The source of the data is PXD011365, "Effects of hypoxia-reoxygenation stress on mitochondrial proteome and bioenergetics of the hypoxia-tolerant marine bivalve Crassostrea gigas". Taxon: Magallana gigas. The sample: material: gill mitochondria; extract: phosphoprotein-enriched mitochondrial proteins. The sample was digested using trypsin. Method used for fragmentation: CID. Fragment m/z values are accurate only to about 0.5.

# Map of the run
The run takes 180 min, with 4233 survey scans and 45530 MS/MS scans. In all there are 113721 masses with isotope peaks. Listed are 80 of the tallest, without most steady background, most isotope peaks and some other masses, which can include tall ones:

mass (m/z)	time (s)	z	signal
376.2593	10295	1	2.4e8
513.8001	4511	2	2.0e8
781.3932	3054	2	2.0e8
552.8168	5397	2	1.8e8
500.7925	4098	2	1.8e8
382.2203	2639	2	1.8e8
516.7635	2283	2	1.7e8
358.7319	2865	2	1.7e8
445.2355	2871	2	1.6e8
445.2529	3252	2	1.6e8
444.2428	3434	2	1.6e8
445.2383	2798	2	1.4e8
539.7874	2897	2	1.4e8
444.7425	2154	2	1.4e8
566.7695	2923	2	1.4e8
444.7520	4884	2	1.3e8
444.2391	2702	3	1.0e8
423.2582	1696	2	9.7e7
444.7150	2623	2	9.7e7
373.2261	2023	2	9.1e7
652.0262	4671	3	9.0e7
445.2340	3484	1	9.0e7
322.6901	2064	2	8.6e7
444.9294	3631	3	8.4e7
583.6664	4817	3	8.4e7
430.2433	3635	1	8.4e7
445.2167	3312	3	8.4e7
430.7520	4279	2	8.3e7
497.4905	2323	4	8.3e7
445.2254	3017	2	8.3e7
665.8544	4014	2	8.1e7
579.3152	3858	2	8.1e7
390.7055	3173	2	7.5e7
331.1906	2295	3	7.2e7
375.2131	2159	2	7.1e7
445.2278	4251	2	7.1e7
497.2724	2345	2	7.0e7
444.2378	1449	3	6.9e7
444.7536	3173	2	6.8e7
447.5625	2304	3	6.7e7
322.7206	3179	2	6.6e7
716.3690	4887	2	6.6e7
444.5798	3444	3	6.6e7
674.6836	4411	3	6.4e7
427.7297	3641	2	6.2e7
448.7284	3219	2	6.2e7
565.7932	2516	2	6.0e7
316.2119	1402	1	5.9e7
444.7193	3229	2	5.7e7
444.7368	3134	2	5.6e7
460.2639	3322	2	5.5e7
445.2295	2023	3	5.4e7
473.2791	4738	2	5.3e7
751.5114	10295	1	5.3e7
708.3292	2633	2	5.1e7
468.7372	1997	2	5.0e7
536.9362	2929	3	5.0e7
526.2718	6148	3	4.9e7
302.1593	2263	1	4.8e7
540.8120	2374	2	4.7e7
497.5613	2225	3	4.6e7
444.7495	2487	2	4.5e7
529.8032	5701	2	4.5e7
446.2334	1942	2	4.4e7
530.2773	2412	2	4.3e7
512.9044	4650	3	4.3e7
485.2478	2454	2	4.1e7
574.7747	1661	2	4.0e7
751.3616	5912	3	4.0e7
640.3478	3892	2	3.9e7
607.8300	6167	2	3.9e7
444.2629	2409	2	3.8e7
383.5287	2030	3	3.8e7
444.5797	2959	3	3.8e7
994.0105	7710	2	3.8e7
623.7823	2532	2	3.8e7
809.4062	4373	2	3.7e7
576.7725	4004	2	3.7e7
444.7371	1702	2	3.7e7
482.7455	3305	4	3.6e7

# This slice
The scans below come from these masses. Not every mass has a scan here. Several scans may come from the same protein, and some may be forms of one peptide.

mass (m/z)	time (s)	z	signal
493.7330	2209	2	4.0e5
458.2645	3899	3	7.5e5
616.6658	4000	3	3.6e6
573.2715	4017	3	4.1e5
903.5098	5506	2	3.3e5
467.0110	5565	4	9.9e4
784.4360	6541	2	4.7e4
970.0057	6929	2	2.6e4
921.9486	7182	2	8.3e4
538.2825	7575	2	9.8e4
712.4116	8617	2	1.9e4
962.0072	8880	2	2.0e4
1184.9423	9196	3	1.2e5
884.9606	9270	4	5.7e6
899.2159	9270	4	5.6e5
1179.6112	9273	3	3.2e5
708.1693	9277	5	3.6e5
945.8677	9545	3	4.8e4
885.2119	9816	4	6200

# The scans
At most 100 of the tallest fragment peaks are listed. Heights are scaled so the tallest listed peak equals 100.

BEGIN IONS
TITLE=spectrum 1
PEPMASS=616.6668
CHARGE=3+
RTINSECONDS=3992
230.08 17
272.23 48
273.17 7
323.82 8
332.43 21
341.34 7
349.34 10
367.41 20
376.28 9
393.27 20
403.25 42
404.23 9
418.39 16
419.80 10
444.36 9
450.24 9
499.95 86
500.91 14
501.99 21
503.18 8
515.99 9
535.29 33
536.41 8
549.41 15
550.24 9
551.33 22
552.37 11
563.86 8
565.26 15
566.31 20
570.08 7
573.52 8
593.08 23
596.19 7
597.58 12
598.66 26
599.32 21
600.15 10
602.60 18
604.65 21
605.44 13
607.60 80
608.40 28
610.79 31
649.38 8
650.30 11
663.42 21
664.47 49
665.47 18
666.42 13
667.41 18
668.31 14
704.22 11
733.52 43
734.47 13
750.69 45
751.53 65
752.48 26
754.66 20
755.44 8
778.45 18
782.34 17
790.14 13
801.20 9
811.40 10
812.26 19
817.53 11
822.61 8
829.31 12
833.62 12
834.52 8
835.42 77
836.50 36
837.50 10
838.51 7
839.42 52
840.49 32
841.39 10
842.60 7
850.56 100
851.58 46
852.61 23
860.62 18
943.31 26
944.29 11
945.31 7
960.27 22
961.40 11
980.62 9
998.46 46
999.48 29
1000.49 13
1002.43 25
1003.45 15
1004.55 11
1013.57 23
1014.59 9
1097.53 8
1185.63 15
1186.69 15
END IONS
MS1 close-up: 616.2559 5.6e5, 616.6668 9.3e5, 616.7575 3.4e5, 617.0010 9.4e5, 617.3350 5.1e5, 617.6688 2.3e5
Interpreted peaks: 850.56 (b8) | 499.95 (y9++) | 835.42 (y8) | 751.53 (b7) | 664.47 (b6) | 998.46 (y9) | 750.69 (b14++) | 836.50 (y8 iso1) | 535.29 (y5) | 610.79 (precursor-H2O+++) | 999.48 (y9 iso1) | 752.48 (b7 iso1) | 1013.57 (b9) | 551.33 (b5) | 663.42 (y6) | 754.66 (y14++) | 665.47 (b6 iso1) | 778.45 (y7) | 418.39 (y8++) | 1185.63 (b11) | 549.41 (y10++) | 552.37 (b5 iso1) | 349.34 (y3) | 1014.59 (b9 iso1) | 801.20 (b15++) | 376.28 (b7++) | 536.41 (y5 iso1) | 649.38 (y12++) | 1097.53 (y10) | 341.34 (b3)
Leading candidate: [Acetyl]-AARPLISVYGDKGETTK [0.99]

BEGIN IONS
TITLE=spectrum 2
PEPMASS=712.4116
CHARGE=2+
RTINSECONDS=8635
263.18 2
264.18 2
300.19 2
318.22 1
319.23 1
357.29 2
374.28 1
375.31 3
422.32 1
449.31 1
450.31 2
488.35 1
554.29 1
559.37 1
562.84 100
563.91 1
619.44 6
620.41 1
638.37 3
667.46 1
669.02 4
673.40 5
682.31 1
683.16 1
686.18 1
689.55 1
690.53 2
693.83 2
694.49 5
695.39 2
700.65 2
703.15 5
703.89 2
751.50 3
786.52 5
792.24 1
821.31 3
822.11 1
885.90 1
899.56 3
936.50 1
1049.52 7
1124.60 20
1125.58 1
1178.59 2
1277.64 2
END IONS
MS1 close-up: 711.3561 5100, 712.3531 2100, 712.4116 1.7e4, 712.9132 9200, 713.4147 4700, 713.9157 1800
Interpreted peaks: 562.84 (y10++) | 1124.60 (y10) | 1049.52 (b10) | 619.44 (y11++) | 786.52 (y7) | 673.40 (y6) | 375.31 (y3) | 638.37 (b6) | 751.50 (b7) | 899.56 (y8) | 1178.59 (b11) | 450.31 (y8++) | 1277.64 (b12) | 1125.58 (y10 iso1)
Leading candidate: DALPQILNALEVK [0.99]

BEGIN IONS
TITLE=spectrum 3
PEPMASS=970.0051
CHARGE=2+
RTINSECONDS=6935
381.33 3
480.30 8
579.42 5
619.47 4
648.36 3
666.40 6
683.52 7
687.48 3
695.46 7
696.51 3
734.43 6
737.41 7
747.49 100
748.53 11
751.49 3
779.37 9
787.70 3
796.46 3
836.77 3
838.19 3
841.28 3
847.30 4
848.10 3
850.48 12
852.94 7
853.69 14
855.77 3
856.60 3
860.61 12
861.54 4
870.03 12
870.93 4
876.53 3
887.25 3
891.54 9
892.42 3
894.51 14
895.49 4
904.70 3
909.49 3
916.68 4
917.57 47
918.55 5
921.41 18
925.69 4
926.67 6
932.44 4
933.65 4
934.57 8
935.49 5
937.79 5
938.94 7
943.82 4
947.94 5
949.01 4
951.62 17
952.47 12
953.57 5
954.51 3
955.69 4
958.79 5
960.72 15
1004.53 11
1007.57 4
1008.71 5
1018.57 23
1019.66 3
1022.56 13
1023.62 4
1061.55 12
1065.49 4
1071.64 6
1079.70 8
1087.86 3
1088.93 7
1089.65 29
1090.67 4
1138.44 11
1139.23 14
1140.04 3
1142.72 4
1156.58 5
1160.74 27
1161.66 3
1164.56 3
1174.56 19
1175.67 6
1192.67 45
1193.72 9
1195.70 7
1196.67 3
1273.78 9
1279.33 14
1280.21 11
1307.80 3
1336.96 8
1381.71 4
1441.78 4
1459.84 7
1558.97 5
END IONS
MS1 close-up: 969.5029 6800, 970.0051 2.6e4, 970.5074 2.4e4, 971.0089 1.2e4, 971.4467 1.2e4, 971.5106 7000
Interpreted peaks: 747.49 (y7) | 917.57 (y9) | 1192.67 (b12) | 1089.65 (y11) | 1160.74 (y12) | 1018.57 (y10) | 1174.56 (b12-H2O) | 921.41 (b9) | 1022.56 (b10) | 850.48 (b8) | 1061.55 (b11-H2O) | 860.61 (y8) | 748.53 (y7 iso1) | 1004.53 (b10-H2O) | 1273.78 (y13) | 1193.72 (b12 iso1) | 779.37 (b7) | 1079.70 (b11) | 1459.84 (b15) | 666.40 (b6) | 1175.67 (b12-H2O iso1) | 1071.64 (y11-H2O) | 918.55 (y9 iso1) | 579.42 (y5) | 1558.97 (b16) | 1142.72 (y12-H2O) | 1441.78 (b15-H2O) | 1023.62 (b10 iso1) | 861.54 (y8 iso1) | 1090.67 (y11 iso1) | 796.46 (y16++) | 1019.66 (y10 iso1) | 1161.66 (y12 iso1) | 381.33 (y3) | 751.49 (a7) | 648.36 (b6-H2O)
Leading candidate: YAIC[Carbamidomethyl]SAIAATGIPAVVM[Oxidation]SK [0.99]

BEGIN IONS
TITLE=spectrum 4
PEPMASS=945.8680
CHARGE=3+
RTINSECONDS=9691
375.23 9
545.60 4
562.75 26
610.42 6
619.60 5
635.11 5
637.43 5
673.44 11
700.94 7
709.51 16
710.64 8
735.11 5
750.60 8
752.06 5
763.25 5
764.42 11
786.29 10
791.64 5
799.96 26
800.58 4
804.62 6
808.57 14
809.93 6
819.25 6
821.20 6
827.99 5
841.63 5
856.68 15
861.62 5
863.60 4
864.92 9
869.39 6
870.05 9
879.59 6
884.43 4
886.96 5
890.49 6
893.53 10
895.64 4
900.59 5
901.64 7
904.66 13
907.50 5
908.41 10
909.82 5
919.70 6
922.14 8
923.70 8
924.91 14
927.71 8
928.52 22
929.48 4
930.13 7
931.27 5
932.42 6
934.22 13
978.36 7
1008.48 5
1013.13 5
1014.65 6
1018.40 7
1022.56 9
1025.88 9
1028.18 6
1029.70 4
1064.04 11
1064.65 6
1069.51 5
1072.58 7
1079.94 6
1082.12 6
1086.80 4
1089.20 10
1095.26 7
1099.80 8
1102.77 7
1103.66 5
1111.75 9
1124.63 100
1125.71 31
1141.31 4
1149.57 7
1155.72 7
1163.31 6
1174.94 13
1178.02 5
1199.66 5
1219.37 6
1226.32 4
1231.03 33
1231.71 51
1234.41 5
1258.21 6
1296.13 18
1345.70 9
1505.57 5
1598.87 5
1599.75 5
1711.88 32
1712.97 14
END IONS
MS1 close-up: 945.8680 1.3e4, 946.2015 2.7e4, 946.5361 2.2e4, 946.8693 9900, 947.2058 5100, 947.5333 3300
Relative to scan 2, the neutral mass is about 1411.77 Da heavier. Recurring here: scan 2's y3, y6, y10 and y10++.
Interpreted peaks: 1124.63 (y10) | 1231.03 (b24++) | 1711.88 (b17) | 1125.71 (y10 iso1) | 562.75 (y10++) | 799.96 (b16++) | 1296.13 (b25++) | 709.51 (b8) | 856.68 (b17++) | 1712.97 (b17 iso1) | 808.57 (b9) | 1174.94 (b23++) | 764.42 (b15++) | 1064.04 (y19++) | 673.44 (y6) | 375.23 (y3) | 1022.56 (b11) | 1025.88 (b20++) | 1345.70 (b26++) | 710.64 (b8 iso1) | 923.70 (b10) | 1082.12 (b21++) | 610.42 (b7) | 1014.65 (y18++) | 907.50 (y16++) | 1598.87 (b16) | 1234.41 (y23++) | 1599.75 (b16 iso1)
Leading candidate: VVAVIGAVVDVQFDDALPQILNALEVK [0.99]

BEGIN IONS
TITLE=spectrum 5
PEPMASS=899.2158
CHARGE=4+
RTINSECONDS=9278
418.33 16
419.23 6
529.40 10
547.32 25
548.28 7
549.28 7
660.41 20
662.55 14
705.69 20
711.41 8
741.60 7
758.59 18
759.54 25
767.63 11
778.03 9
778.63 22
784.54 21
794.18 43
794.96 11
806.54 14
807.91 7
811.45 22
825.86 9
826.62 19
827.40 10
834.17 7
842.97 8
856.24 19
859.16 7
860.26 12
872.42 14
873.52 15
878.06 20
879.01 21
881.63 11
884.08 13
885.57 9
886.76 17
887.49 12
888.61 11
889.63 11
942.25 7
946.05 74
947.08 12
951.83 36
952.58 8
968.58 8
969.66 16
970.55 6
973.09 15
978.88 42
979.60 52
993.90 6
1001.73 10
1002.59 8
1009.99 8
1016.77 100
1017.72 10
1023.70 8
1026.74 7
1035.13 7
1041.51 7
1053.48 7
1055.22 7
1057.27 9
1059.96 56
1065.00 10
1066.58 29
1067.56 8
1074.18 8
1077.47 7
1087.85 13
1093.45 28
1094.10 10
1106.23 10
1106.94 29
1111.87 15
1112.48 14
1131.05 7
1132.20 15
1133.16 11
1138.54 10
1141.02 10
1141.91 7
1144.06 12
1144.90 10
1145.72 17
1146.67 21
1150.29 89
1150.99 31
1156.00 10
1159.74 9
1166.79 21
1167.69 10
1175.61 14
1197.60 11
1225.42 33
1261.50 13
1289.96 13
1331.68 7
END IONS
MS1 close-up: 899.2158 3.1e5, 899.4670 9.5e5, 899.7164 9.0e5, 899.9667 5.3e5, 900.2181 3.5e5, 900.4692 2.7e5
Interpreted peaks: 1016.77 (y9 or b28+++) | 1150.29 (b32+++) | 946.05 (b26+++) | 1059.96 (b29+++) | 794.18 (b15++) | 978.88 (b27+++) | 951.83 (b18++) | 1225.42 (b23++) | 1066.58 (b20++) | 547.32 (y5) | 759.54 (y7) | 660.41 (y6) | 878.06 (b17++) | 758.59 (b14++) | 1145.72 (y10) | 418.33 (y4) | 1132.20 (b21++) | 1175.61 (b22++) | 1289.96 (b24++) | 968.58 (b9) | 1331.68 (y12) | 548.28 (y5 iso1) | 741.60 (y7-H2O) | 1131.05 (y21-H2O++) | 419.23 (y4 iso1)
Leading candidate: [Carbamidomethyl]-GPVKTDTVLPIHAEAPAFTEMSVEQEVLETGIK [0.45]

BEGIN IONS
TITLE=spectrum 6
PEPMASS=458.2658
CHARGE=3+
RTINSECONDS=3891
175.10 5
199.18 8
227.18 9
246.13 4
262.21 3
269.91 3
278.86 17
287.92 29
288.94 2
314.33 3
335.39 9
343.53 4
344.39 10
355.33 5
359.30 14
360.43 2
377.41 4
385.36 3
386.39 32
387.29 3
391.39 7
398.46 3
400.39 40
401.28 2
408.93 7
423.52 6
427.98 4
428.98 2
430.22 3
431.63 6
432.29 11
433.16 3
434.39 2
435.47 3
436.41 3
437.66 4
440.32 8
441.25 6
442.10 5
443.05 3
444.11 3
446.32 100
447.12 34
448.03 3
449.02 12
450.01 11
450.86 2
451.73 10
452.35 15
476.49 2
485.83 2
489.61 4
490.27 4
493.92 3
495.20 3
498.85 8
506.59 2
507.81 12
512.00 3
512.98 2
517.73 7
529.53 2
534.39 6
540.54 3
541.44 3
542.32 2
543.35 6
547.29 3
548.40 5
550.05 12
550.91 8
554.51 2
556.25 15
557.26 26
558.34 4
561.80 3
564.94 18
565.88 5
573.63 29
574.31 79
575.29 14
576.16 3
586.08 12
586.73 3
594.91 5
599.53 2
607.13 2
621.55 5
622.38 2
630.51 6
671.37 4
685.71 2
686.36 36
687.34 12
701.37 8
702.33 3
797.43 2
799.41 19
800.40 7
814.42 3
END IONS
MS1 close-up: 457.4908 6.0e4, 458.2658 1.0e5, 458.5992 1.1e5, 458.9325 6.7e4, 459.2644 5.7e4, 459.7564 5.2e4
Interpreted peaks: 446.32 (y4) | 574.31 (y5) | 400.39 (b7++) | 686.36 (b6) | 287.92 (y5++) | 557.26 (b5) | 799.41 (b7) | 564.94 (y10-H2O++) | 452.35 (precursor-H2O+++) | 556.25 (y5-H2O) | 575.29 (y5 iso1) | 359.30 (y3) | 507.81 (b9++) | 344.39 (y6++) | 227.18 (b2) | 199.18 (a2) | 800.40 (b7 iso1) | 355.33 (b3) | 175.10 (y1) | 558.34 (b5 iso1) | 360.43 (y3 iso1)
Leading candidate: LLKSDEIQSALR [0.99]

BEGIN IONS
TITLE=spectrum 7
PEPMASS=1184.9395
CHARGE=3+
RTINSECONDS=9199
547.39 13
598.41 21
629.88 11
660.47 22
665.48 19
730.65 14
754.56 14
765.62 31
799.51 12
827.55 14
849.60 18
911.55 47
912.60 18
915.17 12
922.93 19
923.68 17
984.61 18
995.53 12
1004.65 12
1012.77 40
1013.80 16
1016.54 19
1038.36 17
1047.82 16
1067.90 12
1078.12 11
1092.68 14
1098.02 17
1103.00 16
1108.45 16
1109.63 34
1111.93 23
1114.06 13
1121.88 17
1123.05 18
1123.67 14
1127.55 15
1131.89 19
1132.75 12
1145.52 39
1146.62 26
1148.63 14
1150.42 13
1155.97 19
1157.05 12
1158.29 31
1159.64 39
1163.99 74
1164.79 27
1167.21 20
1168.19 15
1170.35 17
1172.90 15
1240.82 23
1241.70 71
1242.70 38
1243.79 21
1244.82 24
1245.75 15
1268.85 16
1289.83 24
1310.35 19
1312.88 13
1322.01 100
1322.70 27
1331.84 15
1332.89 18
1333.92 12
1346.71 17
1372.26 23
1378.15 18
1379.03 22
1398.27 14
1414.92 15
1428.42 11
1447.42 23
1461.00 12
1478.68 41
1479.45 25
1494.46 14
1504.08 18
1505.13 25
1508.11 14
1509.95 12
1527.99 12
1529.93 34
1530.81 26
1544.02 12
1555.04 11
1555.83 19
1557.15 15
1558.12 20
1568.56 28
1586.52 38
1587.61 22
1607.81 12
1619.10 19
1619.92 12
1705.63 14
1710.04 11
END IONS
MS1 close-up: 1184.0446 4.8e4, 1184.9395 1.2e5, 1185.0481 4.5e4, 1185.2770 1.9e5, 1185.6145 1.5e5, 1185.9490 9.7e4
Interpreted peaks: 1322.01 (y24++) | 1241.70 (b12-NH3) | 911.55 (b9) | 1478.68 (y13) | 1012.77 (y18++) | 1145.52 (y10) | 1586.52 (y29++) | 1242.70 (b12-NH3 iso1) | 1529.93 (b15) | 765.62 (b15++) | 1568.56 (b29++) | 1146.62 (y10 iso1) | 1530.81 (b15 iso1) | 1244.82 (y11) | 1111.93 (b21++) | 1240.82 (b12-H2O) | 1447.42 (b27++) | 660.47 (y6) | 598.41 (b6) | 1619.10 (b30++) | 922.93 (b18++) | 665.48 (b13++) | 1016.54 (y9) | 849.60 (b17++) | 1504.08 (b28++) | 912.60 (b9 iso1) | 1378.15 (y25++) | 1038.36 (b20++) | 1245.75 (y11 iso1) | 1331.84 (y12) | 547.39 (y5) | 1607.81 (y14) | 629.88 (b12++)
Leading candidate: GPVKTDTVLPIHAEAPAFTEM[Oxidation]SVEQEVLETGIK [0.99]

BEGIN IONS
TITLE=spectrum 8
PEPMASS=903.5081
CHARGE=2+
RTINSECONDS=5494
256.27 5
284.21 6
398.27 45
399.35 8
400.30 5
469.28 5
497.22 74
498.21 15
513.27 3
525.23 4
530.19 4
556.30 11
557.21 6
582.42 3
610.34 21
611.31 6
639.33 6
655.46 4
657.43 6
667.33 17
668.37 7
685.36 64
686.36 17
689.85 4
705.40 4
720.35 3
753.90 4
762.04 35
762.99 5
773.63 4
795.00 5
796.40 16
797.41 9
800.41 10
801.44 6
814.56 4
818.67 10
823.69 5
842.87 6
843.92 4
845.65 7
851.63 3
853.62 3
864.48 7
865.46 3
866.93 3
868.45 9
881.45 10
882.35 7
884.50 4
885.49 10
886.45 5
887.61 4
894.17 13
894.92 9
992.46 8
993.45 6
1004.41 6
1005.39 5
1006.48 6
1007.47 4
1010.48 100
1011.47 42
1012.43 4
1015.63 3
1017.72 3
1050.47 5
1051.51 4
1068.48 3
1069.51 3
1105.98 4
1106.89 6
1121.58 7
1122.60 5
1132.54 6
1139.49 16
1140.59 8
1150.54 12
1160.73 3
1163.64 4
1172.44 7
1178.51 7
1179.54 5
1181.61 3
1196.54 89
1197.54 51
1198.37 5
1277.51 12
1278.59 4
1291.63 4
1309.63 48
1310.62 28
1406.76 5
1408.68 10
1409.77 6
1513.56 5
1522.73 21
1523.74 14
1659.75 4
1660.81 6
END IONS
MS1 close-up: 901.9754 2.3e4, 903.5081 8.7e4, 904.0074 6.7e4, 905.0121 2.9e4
Interpreted peaks: 1010.48 (y9) | 1196.54 (y11) | 497.22 (b4) | 685.36 (y6) | 1197.54 (y11 iso1) | 1309.63 (y12) | 398.27 (b3) | 1011.47 (y9 iso1) | 762.04 (y14++) | 1310.62 (y12 iso1) | 610.34 (b5) | 1522.73 (y14) | 667.33 (b6) | 686.36 (y6 iso1) | 796.40 (b7) | 1139.49 (y10) | 498.21 (b4 iso1) | 1523.74 (y14 iso1) | 556.30 (y5) | 1408.68 (y13) | 818.67 (y15++) | 800.41 (y7) | 797.41 (b7 iso1) | 1140.59 (y10 iso1) | 992.46 (y9-H2O) | 399.35 (b3 iso1) | 1178.51 (y11-H2O) | 284.21 (b2) | 801.44 (y7 iso1) | 639.33 (a6) | 1409.77 (y13 iso1) | 611.31 (b5 iso1) | 1006.48 (b9) | 1406.76 (b12) | 256.27 (a2) | 469.28 (a4) | 1007.47 (b9 iso1) | 1659.75 (b15) | 1291.63 (y12-H2O)
Leading candidate: [Carbamidomethyl]-IINVIGEPIDERGPVK [0.90]

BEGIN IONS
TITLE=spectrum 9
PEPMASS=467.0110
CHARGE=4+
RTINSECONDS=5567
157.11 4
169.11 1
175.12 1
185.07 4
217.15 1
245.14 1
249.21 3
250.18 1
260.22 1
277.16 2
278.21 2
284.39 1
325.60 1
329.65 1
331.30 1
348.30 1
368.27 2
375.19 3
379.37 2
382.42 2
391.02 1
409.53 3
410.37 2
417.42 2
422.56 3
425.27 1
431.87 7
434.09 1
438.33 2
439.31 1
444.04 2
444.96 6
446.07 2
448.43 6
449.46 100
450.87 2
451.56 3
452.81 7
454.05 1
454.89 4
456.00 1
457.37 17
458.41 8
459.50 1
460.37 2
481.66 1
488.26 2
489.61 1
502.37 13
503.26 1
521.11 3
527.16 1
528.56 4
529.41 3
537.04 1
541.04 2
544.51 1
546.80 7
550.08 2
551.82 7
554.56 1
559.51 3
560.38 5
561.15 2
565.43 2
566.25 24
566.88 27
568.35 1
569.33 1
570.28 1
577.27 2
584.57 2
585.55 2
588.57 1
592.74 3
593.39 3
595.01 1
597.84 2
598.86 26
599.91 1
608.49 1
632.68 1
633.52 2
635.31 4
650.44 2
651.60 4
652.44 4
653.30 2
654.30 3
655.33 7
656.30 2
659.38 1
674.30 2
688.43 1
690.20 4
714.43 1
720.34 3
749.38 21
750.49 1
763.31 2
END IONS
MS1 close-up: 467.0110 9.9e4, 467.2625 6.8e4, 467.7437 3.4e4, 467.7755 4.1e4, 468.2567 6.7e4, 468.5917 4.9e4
Interpreted peaks: 598.86 (y15+++) | 502.37 (y8++) | 431.87 (b8++) | 551.82 (y9++)
Leading candidate: APIRPDIVVFVHSQMR [0.99]

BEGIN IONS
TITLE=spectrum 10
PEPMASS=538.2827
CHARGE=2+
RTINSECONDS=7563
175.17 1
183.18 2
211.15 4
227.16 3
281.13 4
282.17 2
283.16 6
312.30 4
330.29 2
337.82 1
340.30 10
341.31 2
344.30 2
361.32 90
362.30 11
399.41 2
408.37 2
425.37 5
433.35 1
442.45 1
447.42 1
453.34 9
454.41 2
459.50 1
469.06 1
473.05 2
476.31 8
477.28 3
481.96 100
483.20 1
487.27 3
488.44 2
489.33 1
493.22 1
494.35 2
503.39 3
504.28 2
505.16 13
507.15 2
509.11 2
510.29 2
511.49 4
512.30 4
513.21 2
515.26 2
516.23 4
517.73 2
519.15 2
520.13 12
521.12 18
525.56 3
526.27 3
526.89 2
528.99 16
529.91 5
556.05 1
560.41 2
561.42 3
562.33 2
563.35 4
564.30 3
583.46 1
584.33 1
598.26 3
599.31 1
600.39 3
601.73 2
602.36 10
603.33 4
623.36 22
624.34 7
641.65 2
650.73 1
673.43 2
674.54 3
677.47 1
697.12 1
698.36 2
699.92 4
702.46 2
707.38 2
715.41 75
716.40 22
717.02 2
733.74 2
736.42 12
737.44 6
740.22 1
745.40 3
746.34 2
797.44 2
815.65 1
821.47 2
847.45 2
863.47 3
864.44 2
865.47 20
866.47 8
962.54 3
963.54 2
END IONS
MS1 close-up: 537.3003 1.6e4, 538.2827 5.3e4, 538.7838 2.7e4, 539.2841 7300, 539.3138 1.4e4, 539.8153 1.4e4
Interpreted peaks: 481.96 (y7++) | 361.32 (y2) | 715.41 (b6) | 623.36 (y4) | 716.40 (b6 iso1) | 865.47 (y6) | 736.42 (y5) | 362.30 (y2 iso1) | 340.30 (b3) | 453.34 (b4) | 476.31 (y3) | 866.47 (y6 iso1) | 624.34 (y4 iso1) | 737.44 (y5 iso1) | 425.37 (a4) | 211.15 (b2) | 962.54 (y7) | 477.28 (y3 iso1) | 600.39 (b5) | 963.54 (y7 iso1) | 847.45 (y6-H2O) | 454.41 (b4 iso1)
Leading candidate: LPEIFDWR [0.99]

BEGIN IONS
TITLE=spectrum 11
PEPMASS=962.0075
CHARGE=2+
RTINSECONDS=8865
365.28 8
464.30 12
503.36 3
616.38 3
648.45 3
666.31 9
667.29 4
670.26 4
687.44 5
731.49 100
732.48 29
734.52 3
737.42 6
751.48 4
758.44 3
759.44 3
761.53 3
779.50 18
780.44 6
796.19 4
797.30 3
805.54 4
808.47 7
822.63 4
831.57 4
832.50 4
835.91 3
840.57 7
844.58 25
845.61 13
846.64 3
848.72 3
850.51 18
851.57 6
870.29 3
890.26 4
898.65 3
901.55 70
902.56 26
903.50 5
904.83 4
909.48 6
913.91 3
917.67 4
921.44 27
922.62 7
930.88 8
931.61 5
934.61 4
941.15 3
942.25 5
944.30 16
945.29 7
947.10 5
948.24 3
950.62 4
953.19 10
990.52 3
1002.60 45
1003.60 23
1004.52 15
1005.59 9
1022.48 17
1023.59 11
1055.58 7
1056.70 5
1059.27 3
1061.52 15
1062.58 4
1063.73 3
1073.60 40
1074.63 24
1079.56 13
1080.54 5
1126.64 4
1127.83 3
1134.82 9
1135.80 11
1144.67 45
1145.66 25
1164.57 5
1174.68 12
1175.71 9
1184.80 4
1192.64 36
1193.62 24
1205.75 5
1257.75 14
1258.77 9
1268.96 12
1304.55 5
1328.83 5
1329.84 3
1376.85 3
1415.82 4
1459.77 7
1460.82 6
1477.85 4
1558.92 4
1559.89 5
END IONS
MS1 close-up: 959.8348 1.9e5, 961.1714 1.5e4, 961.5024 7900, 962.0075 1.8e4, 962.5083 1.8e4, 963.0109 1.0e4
Relative to scan 3, this peptide measures about 16.00 Da lighter. The peaks in common include scan 3's b6, b7, b8, b9, b10, b11, b12 and b15. Shifted by that mass: that scan's y3 to 365.28, y7 to 731.49, y8 to 844.58, y9 to 901.55, y10 to 1002.60.
Interpreted peaks: 731.49 (y7) | 901.55 (y9) | 1144.67 (y12) | 1002.60 (y10) | 1073.60 (y11) | 1192.64 (b12) | 732.48 (y7 iso1) | 921.44 (b9) | 902.56 (y9 iso1) | 844.58 (y8) | 1145.66 (y12 iso1) | 1193.62 (b12 iso1) | 1074.63 (y11 iso1) | 1003.60 (y10 iso1) | 850.51 (b8) | 779.50 (b7) | 1022.48 (b10) | 1061.52 (b11-H2O) | 1257.75 (y13) | 845.61 (y8 iso1) | 1079.56 (b11) | 1174.68 (b12-H2O) | 464.30 (y4) | 1023.59 (b10 iso1) | 953.19 (precursor-H2O++) | 666.31 (b6) | 1175.71 (b12-H2O iso1) | 1258.77 (y13 iso1) | 365.28 (y3) | 1459.77 (b15) | 922.62 (b9 iso1) | 1055.58 (y11-H2O) | 1460.82 (b15 iso1) | 780.44 (b7 iso1) | 851.57 (b8 iso1) | 1328.83 (y14) | 1080.54 (b11 iso1) | 832.50 (b8-H2O) | 667.29 (b6 iso1) | 751.48 (a7) | 1126.64 (y12-H2O) | 1415.82 (y15) | 1062.58 (b11-H2O iso1) | 761.53 (b7-H2O) | 648.45 (b6-H2O) | 616.38 (y6-H2O) | 1329.84 (y14 iso1) | 1127.83 (y12-H2O iso1)
Leading candidate: YAIC[Carbamidomethyl]SAIAATGIPAVVMSK [0.99]

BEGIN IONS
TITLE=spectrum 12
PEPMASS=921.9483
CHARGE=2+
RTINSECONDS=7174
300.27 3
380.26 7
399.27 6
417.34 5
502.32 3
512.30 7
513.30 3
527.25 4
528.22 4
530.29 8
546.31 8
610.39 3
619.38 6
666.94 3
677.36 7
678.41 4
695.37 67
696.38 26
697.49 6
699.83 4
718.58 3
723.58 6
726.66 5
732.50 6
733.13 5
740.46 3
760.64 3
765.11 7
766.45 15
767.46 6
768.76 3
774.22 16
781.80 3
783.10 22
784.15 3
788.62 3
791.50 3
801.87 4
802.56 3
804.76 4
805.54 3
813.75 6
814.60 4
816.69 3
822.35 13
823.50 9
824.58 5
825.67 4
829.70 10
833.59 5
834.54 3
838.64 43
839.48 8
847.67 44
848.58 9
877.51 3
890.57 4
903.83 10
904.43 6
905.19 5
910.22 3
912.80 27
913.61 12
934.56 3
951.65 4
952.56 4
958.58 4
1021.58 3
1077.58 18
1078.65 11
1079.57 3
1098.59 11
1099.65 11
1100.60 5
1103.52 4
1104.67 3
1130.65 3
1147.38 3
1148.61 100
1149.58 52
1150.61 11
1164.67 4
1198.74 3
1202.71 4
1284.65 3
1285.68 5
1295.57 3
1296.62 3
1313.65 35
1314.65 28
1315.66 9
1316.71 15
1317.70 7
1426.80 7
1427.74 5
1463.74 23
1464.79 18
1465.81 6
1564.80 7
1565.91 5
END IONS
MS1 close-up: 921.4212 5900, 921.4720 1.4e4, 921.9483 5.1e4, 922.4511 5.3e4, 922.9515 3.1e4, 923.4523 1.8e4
Interpreted peaks: 1148.61 (b11) | 695.37 (y6) | 1149.58 (b11 iso1) | 847.67 (b16++) | 838.64 (b16-H2O++) | 1313.65 (y12) | 1314.65 (y12 iso1) | 912.80 (precursor-H2O++) | 696.38 (y6 iso1) | 1463.74 (b14) | 783.10 (b15++) | 1464.79 (b14 iso1) | 1077.58 (b10) | 766.45 (y7) | 1316.71 (b13) | 1078.65 (b10 iso1) | 530.29 (b5) | 1317.70 (b13 iso1) | 380.26 (y3) | 1564.80 (b15) | 677.36 (y6-H2O) | 512.30 (b5-H2O) | 1426.80 (y13) | 767.46 (y7 iso1) | 399.27 (b4-H2O) | 1565.91 (b15 iso1) | 417.34 (b4) | 1427.74 (y13 iso1) | 527.25 (y4) | 1103.52 (y10) | 678.41 (y6-H2O iso1) | 740.46 (b7) | 1104.67 (y10 iso1) | 1130.65 (b11-H2O) | 1295.57 (y12-H2O) | 1296.62 (y12-H2O iso1) | 300.27 (b3-H2O) | 877.51 (b8) | 502.32 (a5)
Leading candidate: TDTVLPIHAEAPAFTEM [0.99]

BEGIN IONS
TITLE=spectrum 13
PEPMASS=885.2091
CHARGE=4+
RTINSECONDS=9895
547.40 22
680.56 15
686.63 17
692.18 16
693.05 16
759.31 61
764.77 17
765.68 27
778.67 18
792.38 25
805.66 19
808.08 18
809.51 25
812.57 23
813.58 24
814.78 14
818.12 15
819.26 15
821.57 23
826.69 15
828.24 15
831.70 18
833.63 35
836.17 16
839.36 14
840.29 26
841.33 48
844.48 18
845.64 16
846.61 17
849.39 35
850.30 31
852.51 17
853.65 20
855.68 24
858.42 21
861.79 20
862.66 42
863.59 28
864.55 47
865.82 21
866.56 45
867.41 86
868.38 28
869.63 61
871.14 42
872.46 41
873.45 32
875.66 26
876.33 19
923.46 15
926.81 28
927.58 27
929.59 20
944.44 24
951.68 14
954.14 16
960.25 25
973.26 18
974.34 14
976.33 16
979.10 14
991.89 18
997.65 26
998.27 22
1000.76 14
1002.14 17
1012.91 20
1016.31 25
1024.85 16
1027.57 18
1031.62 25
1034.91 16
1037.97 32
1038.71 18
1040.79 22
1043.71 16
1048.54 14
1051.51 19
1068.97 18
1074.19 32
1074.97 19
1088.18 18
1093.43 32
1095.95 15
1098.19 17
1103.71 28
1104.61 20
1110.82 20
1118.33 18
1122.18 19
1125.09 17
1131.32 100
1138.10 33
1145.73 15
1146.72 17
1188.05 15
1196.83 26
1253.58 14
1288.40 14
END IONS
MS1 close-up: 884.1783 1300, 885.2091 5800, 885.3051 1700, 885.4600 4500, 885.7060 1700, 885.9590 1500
Interpreted peaks: 759.31 (y7) | 841.33 (b24+++) | 849.39 (b17++) | 1093.43 (b31+++) | 1037.97 (b20++) | 1103.71 (b21++ or b11-H2O) | 1196.83 (b23++) | 547.40 (y5) | 1145.73 (y10)
Leading candidate: GPVKTDTVLPIHAEAPAFTEMSVEQEVLETGIK isolated at M+1 [0.90]

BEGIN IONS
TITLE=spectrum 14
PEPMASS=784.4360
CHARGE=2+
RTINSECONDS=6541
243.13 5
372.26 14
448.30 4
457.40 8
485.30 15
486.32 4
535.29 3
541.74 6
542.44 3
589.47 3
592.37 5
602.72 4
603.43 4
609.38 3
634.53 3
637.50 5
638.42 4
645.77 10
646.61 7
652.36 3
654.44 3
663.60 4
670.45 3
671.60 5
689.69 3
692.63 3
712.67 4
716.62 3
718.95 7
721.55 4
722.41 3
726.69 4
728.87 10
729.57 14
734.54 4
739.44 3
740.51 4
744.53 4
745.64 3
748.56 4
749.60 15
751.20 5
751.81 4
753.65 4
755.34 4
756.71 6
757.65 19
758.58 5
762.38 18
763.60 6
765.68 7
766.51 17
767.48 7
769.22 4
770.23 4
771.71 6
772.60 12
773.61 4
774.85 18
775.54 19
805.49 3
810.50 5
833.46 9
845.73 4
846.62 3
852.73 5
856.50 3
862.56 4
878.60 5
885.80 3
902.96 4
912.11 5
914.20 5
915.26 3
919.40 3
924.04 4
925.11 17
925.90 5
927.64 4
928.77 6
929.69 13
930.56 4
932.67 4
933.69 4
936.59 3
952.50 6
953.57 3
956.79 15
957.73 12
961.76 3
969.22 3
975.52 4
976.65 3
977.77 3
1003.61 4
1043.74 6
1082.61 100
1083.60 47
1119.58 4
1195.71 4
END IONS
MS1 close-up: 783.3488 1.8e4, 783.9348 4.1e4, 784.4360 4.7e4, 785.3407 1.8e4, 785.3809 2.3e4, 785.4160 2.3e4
Interpreted peaks: 1082.61 (y10) | 1083.60 (y10 iso1) | 757.65 (y7) | 774.85 (precursor-H2O++) | 485.30 (b4) | 372.26 (b3) | 457.40 (a4) | 758.58 (y7 iso1) | 810.50 (b7) | 243.13 (b2) | 1195.71 (y11) | 1119.58 (b10) | 486.32 (b4 iso1) | 448.30 (y4) | 740.51 (y7-NH3) | 739.44 (y7-H2O) | 856.50 (y8)
Leading candidate: IEEIPEVPLVVSDK isolated at M+1 [0.65]

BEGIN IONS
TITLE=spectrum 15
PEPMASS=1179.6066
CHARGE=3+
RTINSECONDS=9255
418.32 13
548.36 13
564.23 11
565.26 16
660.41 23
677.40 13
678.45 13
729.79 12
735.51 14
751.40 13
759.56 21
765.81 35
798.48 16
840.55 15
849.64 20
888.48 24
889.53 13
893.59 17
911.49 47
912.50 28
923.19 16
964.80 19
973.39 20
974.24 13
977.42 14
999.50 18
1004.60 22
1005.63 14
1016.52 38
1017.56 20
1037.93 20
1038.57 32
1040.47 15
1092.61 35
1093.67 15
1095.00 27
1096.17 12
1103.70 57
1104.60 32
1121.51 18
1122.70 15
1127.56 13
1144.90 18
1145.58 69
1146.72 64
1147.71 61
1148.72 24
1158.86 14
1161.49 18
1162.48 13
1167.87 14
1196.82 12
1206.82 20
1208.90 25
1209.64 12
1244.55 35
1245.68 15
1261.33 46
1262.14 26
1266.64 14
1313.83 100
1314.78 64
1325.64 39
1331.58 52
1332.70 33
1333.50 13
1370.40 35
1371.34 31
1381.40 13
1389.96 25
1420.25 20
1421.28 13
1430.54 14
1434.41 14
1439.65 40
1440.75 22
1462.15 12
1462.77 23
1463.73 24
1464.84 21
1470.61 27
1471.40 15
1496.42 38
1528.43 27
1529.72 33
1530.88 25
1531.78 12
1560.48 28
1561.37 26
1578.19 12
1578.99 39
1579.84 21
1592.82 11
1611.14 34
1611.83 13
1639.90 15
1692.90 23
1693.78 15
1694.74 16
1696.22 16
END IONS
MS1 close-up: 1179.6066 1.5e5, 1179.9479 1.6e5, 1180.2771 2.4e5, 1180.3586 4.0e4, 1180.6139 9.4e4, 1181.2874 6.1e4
Relative to scan 7, the neutral mass is about 16.00 Da lighter. Shared peaks include that scan's b17++, b18++, b20++, y6, y9, y10, y11 and y12. Shifted by that mass, divided by the ion's charge: scan 7's b21++ to 1103.70, b27++ to 1439.65, b29++ to 1560.48, b30++ to 1611.14, y13 to 1462.77.
Interpreted peaks: 1313.83 (y24++) | 1145.58 (y10) | 1103.70 (b21++) | 1331.58 (y12) | 911.49 (b9) | 1261.33 (b24++) | 1439.65 (b27++) | 1325.64 (b25++) | 1016.52 (y9) | 1244.55 (y11) | 765.81 (b15++) | 1370.40 (y25++) | 1611.14 (b30++) | 1529.72 (b15) | 1332.70 (y12 iso1) | 912.50 (b9 iso1) | 1560.48 (b29++) | 1389.96 (b26++) | 1530.88 (b15 iso1) | 888.48 (y8) | 1463.73 (y13 iso1) | 1462.77 (y13) | 1692.90 (y15) | 660.41 (y6) | 1004.60 (y18++) | 1037.93 (b20++) | 849.64 (b17++) | 1017.56 (y9 iso1) | 973.39 (b19++) | 999.50 (y9-NH3) | 1121.51 (b11) | 923.19 (b18++) | 1122.70 (b11 iso1) | 840.55 (b17-H2O++) | 1245.68 (y11 iso1) | 1040.47 (y19++ or b29+++) | 1693.78 (y15 iso1) | 418.32 (y4) | 889.53 (y8 iso1) | 1127.56 (y10-H2O) | 729.79 (b14++) | 1578.19 (y29++) | 1196.82 (b23++)
Leading candidate: GPVKTDTVLPIHAEAPAFTEMSVEQEVLETGIK [0.99]

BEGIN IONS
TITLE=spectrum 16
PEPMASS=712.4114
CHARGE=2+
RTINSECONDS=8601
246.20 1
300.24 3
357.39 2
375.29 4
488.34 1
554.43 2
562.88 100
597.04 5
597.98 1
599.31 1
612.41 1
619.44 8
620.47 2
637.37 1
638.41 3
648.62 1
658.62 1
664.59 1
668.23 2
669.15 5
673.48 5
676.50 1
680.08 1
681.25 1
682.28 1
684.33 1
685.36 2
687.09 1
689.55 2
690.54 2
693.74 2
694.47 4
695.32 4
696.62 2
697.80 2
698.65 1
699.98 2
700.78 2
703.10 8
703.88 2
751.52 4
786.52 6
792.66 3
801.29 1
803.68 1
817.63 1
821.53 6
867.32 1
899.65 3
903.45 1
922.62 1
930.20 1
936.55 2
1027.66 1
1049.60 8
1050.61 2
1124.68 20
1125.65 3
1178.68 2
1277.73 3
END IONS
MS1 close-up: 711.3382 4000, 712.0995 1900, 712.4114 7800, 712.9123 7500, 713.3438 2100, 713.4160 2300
The same precursor as scan 2. Shared peaks include that scan's b12, y3, y6, y7, y8, y10, y10++ and y11++.
Interpreted peaks: 562.88 (y10++) | 1124.68 (y10) | 1049.60 (b10) | 619.44 (y11++) | 786.52 (y7) | 673.48 (y6) | 375.29 (y3) | 751.52 (b7) | 899.65 (y8) | 1277.73 (b12) | 300.24 (b3) | 638.41 (b6) | 1125.65 (y10 iso1) | 1050.61 (b10 iso1)
Leading candidate: DALPQILNALEVK [0.99]

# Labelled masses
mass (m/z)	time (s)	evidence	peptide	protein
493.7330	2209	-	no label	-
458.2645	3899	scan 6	LLKSDEIQSALR	Large ribosomal subunit protein uL4 C-terminal domain-containing protein (A0A8W8I0U1)
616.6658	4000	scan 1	[Acetyl]-AARPLISVYGDKGETTK	Large ribosomal subunit protein uL4 C-terminal domain-containing protein (A0A8W8I0U1)
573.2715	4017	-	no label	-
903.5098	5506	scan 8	[Carbamidomethyl]-IINVIGEPIDERGPVK	ATP synthase subunit beta (A0A8W8M9U1)
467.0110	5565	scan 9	APIRPDIVVFVHSQMR	Large ribosomal subunit protein uL4 C-terminal domain-containing protein (A0A8W8I0U1)
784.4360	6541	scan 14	IEEIPEVPLVVSDK isolated at M+1 (uncertain)	Large ribosomal subunit protein uL4 C-terminal domain-containing protein (A0A8W8I0U1), if the peptide is right
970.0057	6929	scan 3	YAIC[Carbamidomethyl]SAIAATGIPAVVM[Oxidation]SK	Large ribosomal subunit protein uL4 C-terminal domain-containing protein (A0A8W8I0U1)
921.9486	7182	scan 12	TDTVLPIHAEAPAFTEM	ATP synthase subunit beta (A0A8W8M9U1)
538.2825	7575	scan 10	LPEIFDWR	Dipeptidyl peptidase 1 (A0A8W8LRC7)
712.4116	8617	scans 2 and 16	DALPQILNALEVK	ATP synthase subunit beta (A0A8W8M9U1)
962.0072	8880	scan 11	YAIC[Carbamidomethyl]SAIAATGIPAVVMSK	Large ribosomal subunit protein uL4 C-terminal domain-containing protein (A0A8W8I0U1)
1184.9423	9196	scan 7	GPVKTDTVLPIHAEAPAFTEM[Oxidation]SVEQEVLETGIK	ATP synthase subunit beta (A0A8W8M9U1)
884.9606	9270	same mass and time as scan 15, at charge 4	GPVKTDTVLPIHAEAPAFTEMSVEQEVLETGIK	ATP synthase subunit beta (A0A8W8M9U1)
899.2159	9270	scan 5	[Carbamidomethyl]-GPVKTDTVLPIHAEAPAFTEMSVEQEVLETGIK (only a guess)	ATP synthase subunit beta (A0A8W8M9U1), if the peptide is right
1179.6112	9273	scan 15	GPVKTDTVLPIHAEAPAFTEMSVEQEVLETGIK	ATP synthase subunit beta (A0A8W8M9U1)
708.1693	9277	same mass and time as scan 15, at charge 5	GPVKTDTVLPIHAEAPAFTEMSVEQEVLETGIK	ATP synthase subunit beta (A0A8W8M9U1)
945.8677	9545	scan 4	VVAVIGAVVDVQFDDALPQILNALEVK	ATP synthase subunit beta (A0A8W8M9U1)
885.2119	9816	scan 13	GPVKTDTVLPIHAEAPAFTEMSVEQEVLETGIK isolated at M+1	ATP synthase subunit beta (A0A8W8M9U1)

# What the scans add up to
- Scans 1, 3, 6, 9 and 11: 4 peptides of Large ribosomal subunit protein uL4 C-terminal domain-containing protein (A0A8W8I0U1, Magallana gigas). These scans cover residues 2-18, 29-44, 121-139 and 291-302 of its 383 residues. Scan 14 may belong here too.
- Scans 2, 4, 7, 8, 12, 13, 15 and 16: 5 peptides of ATP synthase subunit beta (A0A8W8M9U1, Magallana gigas). These scans cover residues 61-87 and 142-186 of its 526 residues. Scan 5 may belong here too.